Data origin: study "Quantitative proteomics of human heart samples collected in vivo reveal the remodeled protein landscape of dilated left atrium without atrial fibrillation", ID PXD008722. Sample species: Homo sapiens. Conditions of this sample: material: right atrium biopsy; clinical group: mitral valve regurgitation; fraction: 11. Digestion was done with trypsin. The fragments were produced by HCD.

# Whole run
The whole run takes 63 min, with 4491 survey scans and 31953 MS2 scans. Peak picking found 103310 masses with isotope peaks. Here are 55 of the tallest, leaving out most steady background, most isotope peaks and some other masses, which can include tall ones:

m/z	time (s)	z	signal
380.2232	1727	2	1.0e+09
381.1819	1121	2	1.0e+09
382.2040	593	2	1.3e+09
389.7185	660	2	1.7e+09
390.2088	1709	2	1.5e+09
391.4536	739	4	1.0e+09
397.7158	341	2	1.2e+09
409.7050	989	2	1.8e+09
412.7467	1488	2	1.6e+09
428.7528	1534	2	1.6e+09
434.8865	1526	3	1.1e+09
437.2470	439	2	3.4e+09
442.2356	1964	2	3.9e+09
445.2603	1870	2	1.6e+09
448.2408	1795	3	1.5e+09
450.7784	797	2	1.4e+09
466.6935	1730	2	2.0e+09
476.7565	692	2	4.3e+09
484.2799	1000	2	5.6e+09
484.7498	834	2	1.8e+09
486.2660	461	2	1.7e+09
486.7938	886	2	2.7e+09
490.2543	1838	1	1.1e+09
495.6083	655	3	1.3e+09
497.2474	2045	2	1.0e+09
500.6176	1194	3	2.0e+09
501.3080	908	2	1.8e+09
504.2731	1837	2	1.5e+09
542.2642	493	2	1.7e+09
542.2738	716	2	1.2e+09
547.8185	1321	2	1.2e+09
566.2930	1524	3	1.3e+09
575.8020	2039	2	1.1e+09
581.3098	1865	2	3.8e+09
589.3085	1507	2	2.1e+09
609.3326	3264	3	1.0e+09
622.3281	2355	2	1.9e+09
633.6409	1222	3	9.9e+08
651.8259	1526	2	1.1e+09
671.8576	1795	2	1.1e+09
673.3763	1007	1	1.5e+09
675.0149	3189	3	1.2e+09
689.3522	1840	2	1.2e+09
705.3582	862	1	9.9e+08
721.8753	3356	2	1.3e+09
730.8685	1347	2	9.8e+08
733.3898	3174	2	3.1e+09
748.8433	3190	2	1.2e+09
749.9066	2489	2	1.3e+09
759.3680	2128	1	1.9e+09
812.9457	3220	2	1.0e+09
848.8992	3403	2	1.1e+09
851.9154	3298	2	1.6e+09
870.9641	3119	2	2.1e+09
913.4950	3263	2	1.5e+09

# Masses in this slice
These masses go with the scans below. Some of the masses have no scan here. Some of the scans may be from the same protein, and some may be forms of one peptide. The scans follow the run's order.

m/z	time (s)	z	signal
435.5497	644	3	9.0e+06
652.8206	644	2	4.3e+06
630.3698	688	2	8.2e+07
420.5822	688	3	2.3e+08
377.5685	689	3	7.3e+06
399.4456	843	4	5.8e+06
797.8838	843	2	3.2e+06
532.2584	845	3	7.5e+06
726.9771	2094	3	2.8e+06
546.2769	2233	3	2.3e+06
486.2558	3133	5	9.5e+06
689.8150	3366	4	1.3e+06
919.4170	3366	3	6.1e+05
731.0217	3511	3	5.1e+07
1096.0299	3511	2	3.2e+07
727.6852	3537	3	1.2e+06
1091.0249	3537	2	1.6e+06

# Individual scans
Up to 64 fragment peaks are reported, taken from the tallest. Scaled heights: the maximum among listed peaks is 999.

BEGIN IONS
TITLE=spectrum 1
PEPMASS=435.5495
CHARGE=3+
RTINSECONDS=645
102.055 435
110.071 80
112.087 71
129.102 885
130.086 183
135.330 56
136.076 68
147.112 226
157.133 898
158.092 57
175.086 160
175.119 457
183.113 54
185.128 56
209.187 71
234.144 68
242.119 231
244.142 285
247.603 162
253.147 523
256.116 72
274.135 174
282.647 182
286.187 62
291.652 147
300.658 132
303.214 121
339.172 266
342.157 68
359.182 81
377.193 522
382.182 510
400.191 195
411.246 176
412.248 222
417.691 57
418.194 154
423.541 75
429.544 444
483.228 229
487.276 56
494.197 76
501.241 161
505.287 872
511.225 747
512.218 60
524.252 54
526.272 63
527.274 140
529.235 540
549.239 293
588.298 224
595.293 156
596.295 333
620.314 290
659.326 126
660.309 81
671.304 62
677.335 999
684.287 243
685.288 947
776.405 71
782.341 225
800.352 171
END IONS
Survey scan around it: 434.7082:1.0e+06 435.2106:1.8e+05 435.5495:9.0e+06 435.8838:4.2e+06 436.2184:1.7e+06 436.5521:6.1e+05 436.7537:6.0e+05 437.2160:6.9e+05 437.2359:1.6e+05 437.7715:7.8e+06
Match: ENREVGDW[Oxidation]RK
Confidence: 90%
Protein: Troponin I, cardiac muscle (TNNI3, P19429)
Ion assignments: 147.11 (y1), 303.21 (y2), 505.29 (y3), 253.15 (y3^2), 620.31 (y4), 677.34 (y5), 339.17 (y5^2), 776.41 (y6), 588.30 (y9^2), 400.19 (b3), 529.24 (b4), 800.35 (b7), 129.10 (y1-H2O), 130.09 (y1-NH3), 286.19 (y2-NH3), 487.28 (y3-H2O), 659.33 (y5-H2O), 660.31 (y5-NH3), 382.18 (b3-H2O), 511.23 (b4-H2O), 256.12 (b4-H2O^2), 782.34 (b7-H2O), 102.06 (a1), 501.24 (a4), 429.54 (p-H2O^3), 359.18 (int W[Oxidation]R), 112.09 (immonium R-NH3)

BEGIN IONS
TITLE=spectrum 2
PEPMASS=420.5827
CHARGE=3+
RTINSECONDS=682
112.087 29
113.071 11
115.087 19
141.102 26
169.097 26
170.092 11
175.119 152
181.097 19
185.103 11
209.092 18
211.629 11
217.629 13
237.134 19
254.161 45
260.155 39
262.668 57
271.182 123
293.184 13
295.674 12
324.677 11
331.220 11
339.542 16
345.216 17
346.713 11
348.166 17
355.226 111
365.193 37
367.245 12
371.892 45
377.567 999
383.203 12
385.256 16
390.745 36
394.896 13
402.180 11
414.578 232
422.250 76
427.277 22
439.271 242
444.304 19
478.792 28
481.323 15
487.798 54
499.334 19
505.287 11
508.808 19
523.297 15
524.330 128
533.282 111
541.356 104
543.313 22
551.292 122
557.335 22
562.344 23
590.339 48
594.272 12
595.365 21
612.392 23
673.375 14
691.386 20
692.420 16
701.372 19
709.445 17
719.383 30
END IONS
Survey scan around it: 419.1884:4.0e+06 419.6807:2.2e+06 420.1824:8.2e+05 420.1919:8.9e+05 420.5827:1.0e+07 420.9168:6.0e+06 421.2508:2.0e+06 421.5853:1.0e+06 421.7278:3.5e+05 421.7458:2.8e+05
Match: EPRPAPAPIRR
Confidence: 99%
Protein: Troponin I, cardiac muscle (TNNI3, P19429)
Ion assignments: 175.12 (y1), 331.22 (y2), 444.30 (y3), 541.36 (y4), 271.18 (y4^2), 612.39 (y5), 709.45 (y6), 355.23 (y6^2), 390.75 (y7^2), 439.27 (y8^2), 293.18 (y8^3), 345.22 (y9^3), 377.57 (y10^3), 383.20 (b3), 551.29 (b5), 324.68 (b6^2), 719.38 (b7), 543.31 (b10^2), 427.28 (y3-NH3), 524.33 (y4-NH3), 262.67 (y4-NH3^2), 595.37 (y5-NH3), 692.42 (y6-NH3), 346.71 (y6-NH3^2), 508.81 (y9-NH3^2), 557.34 (y10-NH3^2), 209.09 (b2-H2O), 365.19 (b3-H2O), 533.28 (b5-H2O), 701.37 (b7-H2O), 523.30 (a5), 691.39 (a7), 414.58 (p-H2O^3), 141.10 (int PA-CO), 169.10 (int PA), 254.16 (int PR), 367.25 (int PIR), 422.25 (int PRPA), 590.34 (int PRPAPA), 112.09 (immonium R-NH3)

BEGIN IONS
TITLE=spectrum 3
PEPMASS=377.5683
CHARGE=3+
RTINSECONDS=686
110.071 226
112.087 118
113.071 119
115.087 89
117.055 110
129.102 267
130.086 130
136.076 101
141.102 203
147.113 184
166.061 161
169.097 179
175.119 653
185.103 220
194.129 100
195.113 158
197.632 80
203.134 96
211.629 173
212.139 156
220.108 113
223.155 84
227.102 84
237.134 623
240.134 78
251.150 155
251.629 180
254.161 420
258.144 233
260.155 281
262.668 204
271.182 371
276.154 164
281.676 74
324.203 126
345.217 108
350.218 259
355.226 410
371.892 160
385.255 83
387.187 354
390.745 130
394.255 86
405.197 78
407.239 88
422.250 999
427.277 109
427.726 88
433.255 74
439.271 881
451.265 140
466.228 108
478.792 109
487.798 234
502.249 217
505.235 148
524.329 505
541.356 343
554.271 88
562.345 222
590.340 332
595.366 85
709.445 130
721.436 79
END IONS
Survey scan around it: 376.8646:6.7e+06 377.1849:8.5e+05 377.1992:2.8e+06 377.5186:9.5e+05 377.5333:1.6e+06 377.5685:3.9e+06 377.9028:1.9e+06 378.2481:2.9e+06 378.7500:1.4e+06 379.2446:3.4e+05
Compared with scan 2, this peptide measures about 129.04 Da lighter. The two peak together, so the shorter may have broken off the longer in the ion source. Shared peaks include that scan's y1, y4, y4^2, y6, y6^2, y7^2, y8^2 and y9^3. Shifted by that mass, divided by the ion's charge: that scan's b3 to 254.16 (b2 here), b5 to 422.25 (b4 here), b6^2 to 260.16 (b5^2 here), b7 to 590.34 (b6 here), b10^2 to 478.79 (b9^2 here).
Match: PRPAPAPIRR
Confidence: 99%
Protein: Troponin I, cardiac muscle (TNNI3, P19429)
Ion assignments: 175.12 (y1), 541.36 (y4), 271.18 (y4^2), 709.45 (y6), 355.23 (y6^2), 390.75 (y7^2), 439.27 (y8^2), 345.22 (y9^3), 254.16 (b2), 422.25 (b4), 211.63 (b4^2), 260.16 (b5^2), 590.34 (b6), 478.79 (b9^2), 427.28 (y3-NH3), 524.33 (y4-NH3), 262.67 (y4-NH3^2), 595.37 (y5-NH3), 237.13 (b2-NH3), 251.15 (b5-H2O^2), 394.26 (a4), 562.35 (a6), 371.89 (p-NH3^3), 141.10 (int PA-CO), 169.10 (int PA), 240.13 (int APA), 112.09 (immonium R-NH3)

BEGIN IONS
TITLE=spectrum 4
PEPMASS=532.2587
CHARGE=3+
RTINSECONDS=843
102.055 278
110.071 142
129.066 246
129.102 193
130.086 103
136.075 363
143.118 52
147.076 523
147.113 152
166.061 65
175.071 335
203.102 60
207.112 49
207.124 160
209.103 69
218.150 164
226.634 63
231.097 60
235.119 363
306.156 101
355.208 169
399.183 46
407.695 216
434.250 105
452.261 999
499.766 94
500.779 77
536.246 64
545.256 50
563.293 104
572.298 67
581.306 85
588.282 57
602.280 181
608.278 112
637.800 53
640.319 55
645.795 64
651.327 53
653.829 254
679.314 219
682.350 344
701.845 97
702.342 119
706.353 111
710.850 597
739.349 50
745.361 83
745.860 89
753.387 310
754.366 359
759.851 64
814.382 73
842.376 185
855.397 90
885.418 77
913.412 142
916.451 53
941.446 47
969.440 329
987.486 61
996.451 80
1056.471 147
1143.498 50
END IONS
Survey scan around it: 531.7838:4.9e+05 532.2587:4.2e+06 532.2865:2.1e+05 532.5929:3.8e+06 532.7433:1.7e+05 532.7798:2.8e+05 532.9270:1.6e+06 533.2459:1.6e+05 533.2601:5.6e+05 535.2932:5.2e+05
Match: SSNYRAYATEPHAK
Confidence: 99%
Protein: Troponin I, cardiac muscle (TNNI3, P19429)
Ion assignments: 147.11 (y1), 218.15 (y2), 355.21 (y3), 452.26 (y4), 226.63 (y4^2), 581.31 (y5), 682.35 (y6), 753.39 (y7), 916.45 (y8), 987.49 (y9), 572.30 (y10^2), 653.83 (y11^2), 710.85 (y12^2), 754.37 (y13^2), 175.07 (b2), 608.28 (b5), 679.31 (b6), 842.38 (b7), 913.41 (b8), 1143.50 (b10), 129.10 (y1-H2O), 130.09 (y1-NH3), 434.25 (y4-H2O), 563.29 (y5-H2O), 701.85 (y12-H2O^2), 702.34 (y12-NH3^2), 745.36 (y13-H2O^2), 745.86 (y13-NH3^2), 996.45 (b9-H2O), 147.08 (a2), 814.38 (a7), 885.42 (a8), 203.10 (int TE-CO), 207.12 (int PH-CO), 209.10 (int HA), 231.10 (int TE), 235.12 (int PH), 306.16 (int PHA), 102.06 (immonium E), 110.07 (immonium H), 136.08 (immonium Y)

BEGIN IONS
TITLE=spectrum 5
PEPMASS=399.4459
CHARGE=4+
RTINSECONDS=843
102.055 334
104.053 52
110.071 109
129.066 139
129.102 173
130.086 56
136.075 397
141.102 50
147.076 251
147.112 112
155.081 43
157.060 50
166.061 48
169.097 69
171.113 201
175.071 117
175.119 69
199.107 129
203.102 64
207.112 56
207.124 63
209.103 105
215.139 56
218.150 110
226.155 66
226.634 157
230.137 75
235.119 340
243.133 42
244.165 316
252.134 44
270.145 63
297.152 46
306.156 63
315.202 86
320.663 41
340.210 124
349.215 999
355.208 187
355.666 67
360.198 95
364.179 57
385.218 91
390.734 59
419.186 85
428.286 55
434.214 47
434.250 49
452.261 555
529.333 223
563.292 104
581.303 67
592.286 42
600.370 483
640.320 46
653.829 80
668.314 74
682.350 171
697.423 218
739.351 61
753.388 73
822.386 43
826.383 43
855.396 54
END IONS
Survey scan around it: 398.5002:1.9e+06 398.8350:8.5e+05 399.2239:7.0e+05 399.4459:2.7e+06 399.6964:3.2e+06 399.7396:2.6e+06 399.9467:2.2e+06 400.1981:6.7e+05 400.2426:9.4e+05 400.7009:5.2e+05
The same neutral mass as scan 4, at another charge and at about the same time. Recurring here: that scan's y2, y3, y4, y4^2, y5, y6, y7 and y11^2.
Match: SSNYRAYATEPHAK
Confidence: 99%
Protein: Troponin I, cardiac muscle (TNNI3, P19429)
Ion assignments: 147.11 (y1), 218.15 (y2), 355.21 (y3), 452.26 (y4), 226.63 (y4^2), 581.30 (y5), 682.35 (y6), 753.39 (y7), 306.16 (y8^3), 653.83 (y11^2), 175.07 (b2), 129.10 (y1-H2O), 130.09 (y1-NH3), 434.25 (y4-H2O), 563.29 (y5-H2O), 157.06 (b2-H2O), 147.08 (a2), 434.21 (int NYR), 102.06 (immonium E), 110.07 (immonium H), 136.08 (immonium Y)

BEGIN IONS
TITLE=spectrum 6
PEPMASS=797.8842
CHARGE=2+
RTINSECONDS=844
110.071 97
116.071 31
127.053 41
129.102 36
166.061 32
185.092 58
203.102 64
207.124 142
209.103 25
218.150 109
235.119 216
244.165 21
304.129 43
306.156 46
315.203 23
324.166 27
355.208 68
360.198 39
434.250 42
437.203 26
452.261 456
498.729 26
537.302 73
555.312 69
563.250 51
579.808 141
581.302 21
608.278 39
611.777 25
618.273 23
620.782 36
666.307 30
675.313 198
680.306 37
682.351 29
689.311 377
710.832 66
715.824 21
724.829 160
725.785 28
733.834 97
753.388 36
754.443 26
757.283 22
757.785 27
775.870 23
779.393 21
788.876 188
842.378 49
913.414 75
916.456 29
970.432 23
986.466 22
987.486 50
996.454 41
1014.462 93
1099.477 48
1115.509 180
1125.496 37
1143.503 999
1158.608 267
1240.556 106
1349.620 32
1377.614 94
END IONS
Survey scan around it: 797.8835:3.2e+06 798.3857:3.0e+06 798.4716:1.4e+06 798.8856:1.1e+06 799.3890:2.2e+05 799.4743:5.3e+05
Same neutral mass as scan 4, at another charge and at about the same time. The peaks in common include that scan's y2, y3, y4, y5, y6, y7, y8 and y9.
Match: SSNYRAYATEPHAK
Confidence: 99%
Protein: Troponin I, cardiac muscle (TNNI3, P19429)
Ion assignments: 218.15 (y2), 355.21 (y3), 452.26 (y4), 581.30 (y5), 682.35 (y6), 753.39 (y7), 916.46 (y8), 987.49 (y9), 608.28 (b5), 842.38 (b7), 913.41 (b8), 1014.46 (b9), 1143.50 (b10), 1240.56 (b11), 620.78 (b11^2), 1377.61 (b12), 689.31 (b12^2), 724.83 (b13^2), 129.10 (y1-H2O), 434.25 (y4-H2O), 996.45 (b9-H2O), 498.73 (b9-H2O^2), 1125.50 (b10-H2O), 563.25 (b10-H2O^2), 611.78 (b11-H2O^2), 680.31 (b12-H2O^2), 715.82 (b13-H2O^2), 986.47 (a9), 1115.51 (a10), 1349.62 (a12), 788.88 (p-H2O^2), 207.12 (int PH-CO), 209.10 (int HA), 235.12 (int PH), 306.16 (int PHA), 110.07 (immonium H)

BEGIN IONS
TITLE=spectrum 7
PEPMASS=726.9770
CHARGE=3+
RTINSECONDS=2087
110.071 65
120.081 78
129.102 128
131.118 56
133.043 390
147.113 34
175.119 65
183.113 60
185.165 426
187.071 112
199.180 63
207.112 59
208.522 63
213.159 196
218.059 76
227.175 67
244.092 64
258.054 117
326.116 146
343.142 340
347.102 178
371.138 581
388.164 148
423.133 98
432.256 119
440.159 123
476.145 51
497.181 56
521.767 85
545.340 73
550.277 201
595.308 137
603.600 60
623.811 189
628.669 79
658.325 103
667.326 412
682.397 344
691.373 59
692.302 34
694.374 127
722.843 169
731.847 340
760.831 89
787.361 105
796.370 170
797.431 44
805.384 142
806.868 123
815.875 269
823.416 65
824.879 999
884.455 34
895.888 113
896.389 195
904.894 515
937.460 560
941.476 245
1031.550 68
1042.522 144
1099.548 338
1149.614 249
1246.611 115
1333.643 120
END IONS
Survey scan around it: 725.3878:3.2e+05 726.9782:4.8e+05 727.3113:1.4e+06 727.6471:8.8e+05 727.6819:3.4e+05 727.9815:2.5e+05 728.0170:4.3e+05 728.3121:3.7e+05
Match: C[Carbamidomethyl]N[Ammonia-loss]LC[Carbamidomethyl]GEESFGTGSDHLREK
Confidence: 75%
Protein: Phosphoglucomutase-like protein 5 (PGM5, Q15124), if the peptide is right
Ion assignments: 147.11 (y1), 432.26 (y3), 545.34 (y4), 682.40 (y5), 797.43 (y6), 884.46 (y7), 941.48 (y8), 1042.52 (y9), 521.77 (y9^2), 1099.55 (y10), 550.28 (y10^2), 1246.61 (y11), 623.81 (y11^2), 1333.64 (y12), 667.33 (y12^2), 731.85 (y13^2), 796.37 (y14^2), 824.88 (y15^2), 904.89 (y16^2), 603.60 (y16^3), 258.05 (b2), 371.14 (b3), 129.10 (y1-H2O), 658.33 (y12-H2O^2), 722.84 (y13-H2O^2), 787.36 (y14-H2O^2), 815.88 (y15-H2O^2), 895.89 (y16-H2O^2), 896.39 (y16-NH3^2), 133.04 (a1), 343.14 (a3), 187.07 (int GE), 218.06 (int C[Carbamidomethyl]G), 347.10 (int C[Carbamidomethyl]GE), 476.15 (int C[Carbamidomethyl]GEE), 110.07 (immonium H), 120.08 (immonium F)

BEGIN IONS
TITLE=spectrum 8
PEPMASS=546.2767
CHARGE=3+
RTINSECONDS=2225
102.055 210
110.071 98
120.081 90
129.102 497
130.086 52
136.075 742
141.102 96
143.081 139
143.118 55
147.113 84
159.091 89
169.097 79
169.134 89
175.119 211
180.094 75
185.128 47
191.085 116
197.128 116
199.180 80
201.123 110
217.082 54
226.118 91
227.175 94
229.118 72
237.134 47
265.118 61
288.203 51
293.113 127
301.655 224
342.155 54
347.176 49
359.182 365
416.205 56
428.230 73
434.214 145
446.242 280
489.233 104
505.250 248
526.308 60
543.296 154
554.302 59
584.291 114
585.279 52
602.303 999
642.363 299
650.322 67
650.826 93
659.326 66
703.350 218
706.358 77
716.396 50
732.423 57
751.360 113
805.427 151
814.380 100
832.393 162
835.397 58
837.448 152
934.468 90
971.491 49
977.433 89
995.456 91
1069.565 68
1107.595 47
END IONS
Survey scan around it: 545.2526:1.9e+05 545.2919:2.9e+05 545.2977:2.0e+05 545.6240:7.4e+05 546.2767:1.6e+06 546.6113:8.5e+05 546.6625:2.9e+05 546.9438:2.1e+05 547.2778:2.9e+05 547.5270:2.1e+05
Match: SMKVPVYETPAGW[Oxidation]R
Confidence: 75%
Protein: Phosphoglucomutase-like protein 5 (PGM5, Q15124), if the peptide is right
Ion assignments: 175.12 (y1), 434.21 (y3), 505.25 (y4), 602.30 (y5), 301.66 (y5^2), 703.35 (y6), 832.39 (y7), 995.46 (y8), 347.18 (b3), 446.24 (b4), 543.30 (b5), 642.36 (b6), 805.43 (b7), 934.47 (b8), 359.18 (y2-H2O), 416.21 (y3-H2O), 585.28 (y5-NH3), 814.38 (y7-H2O), 428.23 (b4-H2O), 191.09 (a2), 141.10 (int PA-CO), 169.10 (int PA), 169.13 (int VP-CO), 197.13 (int VP), 226.12 (int PAG), 265.12 (int YE-CO), 293.11 (int YE), 489.23 (int PVYE), 102.06 (immonium E), 136.08 (immonium Y), 159.09 (immonium W)

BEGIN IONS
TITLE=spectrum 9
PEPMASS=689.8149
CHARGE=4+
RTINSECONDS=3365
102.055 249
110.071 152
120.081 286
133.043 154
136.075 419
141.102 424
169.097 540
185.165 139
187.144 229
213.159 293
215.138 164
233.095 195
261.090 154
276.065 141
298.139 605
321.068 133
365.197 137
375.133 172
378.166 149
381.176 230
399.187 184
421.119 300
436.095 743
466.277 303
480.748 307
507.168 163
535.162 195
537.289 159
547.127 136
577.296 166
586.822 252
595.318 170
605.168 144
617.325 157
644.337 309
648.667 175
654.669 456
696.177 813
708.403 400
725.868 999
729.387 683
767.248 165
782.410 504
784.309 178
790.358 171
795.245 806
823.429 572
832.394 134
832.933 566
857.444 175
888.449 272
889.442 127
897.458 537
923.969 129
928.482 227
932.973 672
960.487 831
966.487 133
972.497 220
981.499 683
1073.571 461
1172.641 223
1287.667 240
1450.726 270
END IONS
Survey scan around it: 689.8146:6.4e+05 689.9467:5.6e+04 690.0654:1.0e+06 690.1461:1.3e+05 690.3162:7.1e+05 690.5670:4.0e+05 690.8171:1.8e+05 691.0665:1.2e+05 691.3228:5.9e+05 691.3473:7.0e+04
Match: MEC[Carbamidomethyl]C[Carbamidomethyl]DVPAETLYDVLHDIEYRK
Confidence: 99%
Protein: START domain-containing protein 10 (STARD10, Q9Y365)
Ion assignments: 466.28 (y3), 595.32 (y4), 708.40 (y5), 823.43 (y6), 960.49 (y7), 480.75 (y7^2), 1073.57 (y8), 537.29 (y8^2), 1172.64 (y9), 586.82 (y9^2), 1287.67 (y10), 644.34 (y10^2), 1450.73 (y11), 725.87 (y11^2), 782.41 (y12^2), 832.93 (y13^2), 897.46 (y14^2), 932.97 (y15^2), 981.50 (y16^2), 654.67 (y16^3), 261.09 (b2), 421.12 (b3), 696.18 (b5), 795.25 (b6), 888.45 (y14-H2O^2), 923.97 (y15-H2O^2), 972.50 (y16-H2O^2), 233.10 (a2), 767.25 (a6), 141.10 (int PA-CO), 169.10 (int PA), 185.17 (int VL-CO), 187.14 (int TL-CO), 213.16 (int VL), 215.14 (int TL), 276.07 (int C[Carbamidomethyl]D), 298.14 (int PAE), 321.07 (int C[Carbamidomethyl]C[Carbamidomethyl]), 375.13 (int C[Carbamidomethyl]DV), 378.17 (int YDV), 399.19 (int PAET), 436.10 (int C[Carbamidomethyl]C[Carbamidomethyl]D), 535.16 (int C[Carbamidomethyl]C[Carbamidomethyl]DV), 102.06 (immonium E), 110.07 (immonium H), 133.04 (immonium C(cam)), 136.08 (immonium Y)

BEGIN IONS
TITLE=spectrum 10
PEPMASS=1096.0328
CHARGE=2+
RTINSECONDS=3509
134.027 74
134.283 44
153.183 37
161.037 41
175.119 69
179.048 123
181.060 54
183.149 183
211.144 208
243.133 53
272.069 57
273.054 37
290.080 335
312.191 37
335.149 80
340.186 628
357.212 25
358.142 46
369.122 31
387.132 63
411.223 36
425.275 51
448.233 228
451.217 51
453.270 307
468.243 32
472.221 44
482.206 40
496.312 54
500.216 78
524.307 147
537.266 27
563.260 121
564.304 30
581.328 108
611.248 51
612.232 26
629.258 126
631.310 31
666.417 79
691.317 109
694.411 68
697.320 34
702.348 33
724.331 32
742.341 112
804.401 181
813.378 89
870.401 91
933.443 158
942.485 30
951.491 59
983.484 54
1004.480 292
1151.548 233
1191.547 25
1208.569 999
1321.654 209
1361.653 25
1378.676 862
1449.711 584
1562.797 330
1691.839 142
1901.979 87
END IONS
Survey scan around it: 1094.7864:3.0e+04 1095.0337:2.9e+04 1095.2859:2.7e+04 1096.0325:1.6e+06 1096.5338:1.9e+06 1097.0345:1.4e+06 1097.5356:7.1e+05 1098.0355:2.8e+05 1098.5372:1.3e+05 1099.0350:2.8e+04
Match: C[Carbamidomethyl]Q[Deamidated]PLELAGLGFAELQDLC[Carbamidomethyl]R
Confidence: 99%
Protein: Troponin I, cardiac muscle (TNNI3, P19429)
Ion assignments: 175.12 (y1), 335.15 (y2), 448.23 (y3), 563.26 (y4), 691.32 (y5), 804.40 (y6), 933.44 (y7), 1004.48 (y8), 1151.55 (y9), 1208.57 (y10), 1321.65 (y11), 1378.68 (y12), 1449.71 (y13), 1562.80 (y14), 1691.84 (y15), 1901.98 (y17), 951.49 (y17^2), 290.08 (b2), 387.13 (b3), 500.22 (b4), 629.26 (b5), 742.34 (b6), 813.38 (b7), 870.40 (b8), 983.48 (b9), 1191.55 (y10-NH3), 1361.65 (y12-NH3), 942.49 (y17-H2O^2), 272.07 (b2-H2O), 273.05 (b2-NH3), 369.12 (b3-H2O), 482.21 (b4-H2O), 611.25 (b5-H2O), 612.23 (b5-NH3), 724.33 (b6-H2O), 472.22 (a4), 183.15 (int PL-CO), 211.14 (int PL), 243.13 (int LE), 340.19 (int Q[Deamidated]PL), 453.27 (int PLEL), 524.31 (int PLELA), 581.33 (int PLELAG)

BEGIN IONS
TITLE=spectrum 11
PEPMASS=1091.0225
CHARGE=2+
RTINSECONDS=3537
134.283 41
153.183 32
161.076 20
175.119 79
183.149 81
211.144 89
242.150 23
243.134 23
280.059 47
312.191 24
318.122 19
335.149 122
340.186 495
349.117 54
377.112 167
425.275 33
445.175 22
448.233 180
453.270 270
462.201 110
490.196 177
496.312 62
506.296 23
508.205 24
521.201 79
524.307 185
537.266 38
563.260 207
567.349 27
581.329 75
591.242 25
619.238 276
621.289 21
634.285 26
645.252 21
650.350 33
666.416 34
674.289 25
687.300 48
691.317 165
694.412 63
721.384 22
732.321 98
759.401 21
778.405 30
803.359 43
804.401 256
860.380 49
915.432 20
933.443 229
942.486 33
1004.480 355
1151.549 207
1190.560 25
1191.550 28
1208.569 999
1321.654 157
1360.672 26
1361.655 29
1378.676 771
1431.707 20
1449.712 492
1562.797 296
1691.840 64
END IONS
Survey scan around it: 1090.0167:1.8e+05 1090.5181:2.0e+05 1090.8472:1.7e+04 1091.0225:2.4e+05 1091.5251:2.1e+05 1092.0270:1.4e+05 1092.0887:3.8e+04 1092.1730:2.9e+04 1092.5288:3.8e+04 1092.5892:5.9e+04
Compared with scan 10, this peptide measures about 10.02 Da lighter. The peaks in common include scan 10's y8, y9, y10, y11, y12, y13, y14 and y15. Moved by the same mass: that scan's b2 to 280.06, b3 to 377.11, b4 to 490.20, b5 to 619.24, b6 to 732.32.
Match: C[Trioxidation]QPLELAGLGFAELQDLC[Carbamidomethyl]R
Confidence: 85%
Protein: Troponin I, cardiac muscle (TNNI3, P19429)
Ion assignments: 175.12 (y1), 335.15 (y2), 448.23 (y3), 563.26 (y4), 691.32 (y5), 804.40 (y6), 933.44 (y7), 1004.48 (y8), 1151.55 (y9), 1208.57 (y10), 1321.65 (y11), 1378.68 (y12), 1449.71 (y13), 1562.80 (y14), 1691.84 (y15), 280.06 (b2), 377.11 (b3), 490.20 (b4), 619.24 (b5), 732.32 (b6), 803.36 (b7), 860.38 (b8), 318.12 (y2-NH3), 674.29 (y5-NH3), 915.43 (y7-H2O), 1190.56 (y10-H2O), 1191.55 (y10-NH3), 1360.67 (y12-H2O), 1361.66 (y12-NH3), 1431.71 (y13-H2O), 942.49 (y17-H2O^2), 349.12 (a3), 462.20 (a4), 591.24 (a5), 183.15 (int PL-CO), 211.14 (int PL), 242.15 (int LQ), 243.13 (int LE), 340.19 (int PLE), 453.27 (int PLEL), 524.31 (int PLELA), 581.33 (int PLELAG)

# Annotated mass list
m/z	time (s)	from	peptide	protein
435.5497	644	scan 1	ENREVGDW[Oxidation]RK	TNNI3
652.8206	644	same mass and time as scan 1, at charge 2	ENREVGDW[Oxidation]RK	TNNI3
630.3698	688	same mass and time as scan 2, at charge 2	EPRPAPAPIRR	TNNI3
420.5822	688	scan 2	EPRPAPAPIRR	TNNI3
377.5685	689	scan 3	PRPAPAPIRR	TNNI3
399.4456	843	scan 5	SSNYRAYATEPHAK	TNNI3
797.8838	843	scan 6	SSNYRAYATEPHAK	TNNI3
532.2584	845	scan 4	SSNYRAYATEPHAK	TNNI3
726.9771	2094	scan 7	C[Carbamidomethyl]N[Ammonia-loss]LC[Carbamidomethyl]GEESFGTGSDHLREK (uncertain)	PGM5, if the peptide is right
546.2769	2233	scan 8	SMKVPVYETPAGW[Oxidation]R (uncertain)	PGM5, if the peptide is right
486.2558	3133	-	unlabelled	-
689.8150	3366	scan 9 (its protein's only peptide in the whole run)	MEC[Carbamidomethyl]C[Carbamidomethyl]DVPAETLYDVLHDIEYRK	STARD10 (rests on one peptide)
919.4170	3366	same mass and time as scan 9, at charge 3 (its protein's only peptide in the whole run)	MEC[Carbamidomethyl]C[Carbamidomethyl]DVPAETLYDVLHDIEYRK	STARD10 (rests on one peptide)
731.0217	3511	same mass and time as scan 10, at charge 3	C[Carbamidomethyl]Q[Deamidated]PLELAGLGFAELQDLC[Carbamidomethyl]R	TNNI3
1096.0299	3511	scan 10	C[Carbamidomethyl]Q[Deamidated]PLELAGLGFAELQDLC[Carbamidomethyl]R	TNNI3
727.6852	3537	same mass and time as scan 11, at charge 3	C[Trioxidation]QPLELAGLGFAELQDLC[Carbamidomethyl]R	TNNI3
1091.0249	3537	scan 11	C[Trioxidation]QPLELAGLGFAELQDLC[Carbamidomethyl]R	TNNI3

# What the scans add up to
- Scans 1, 2, 3, 4, 5, 6, 10 and 11: 5 peptides of Troponin I, cardiac muscle (TNNI3, P19429). These scans cover residues 11-21, 23-36, 80-98 and 184-193 of its 210 residues.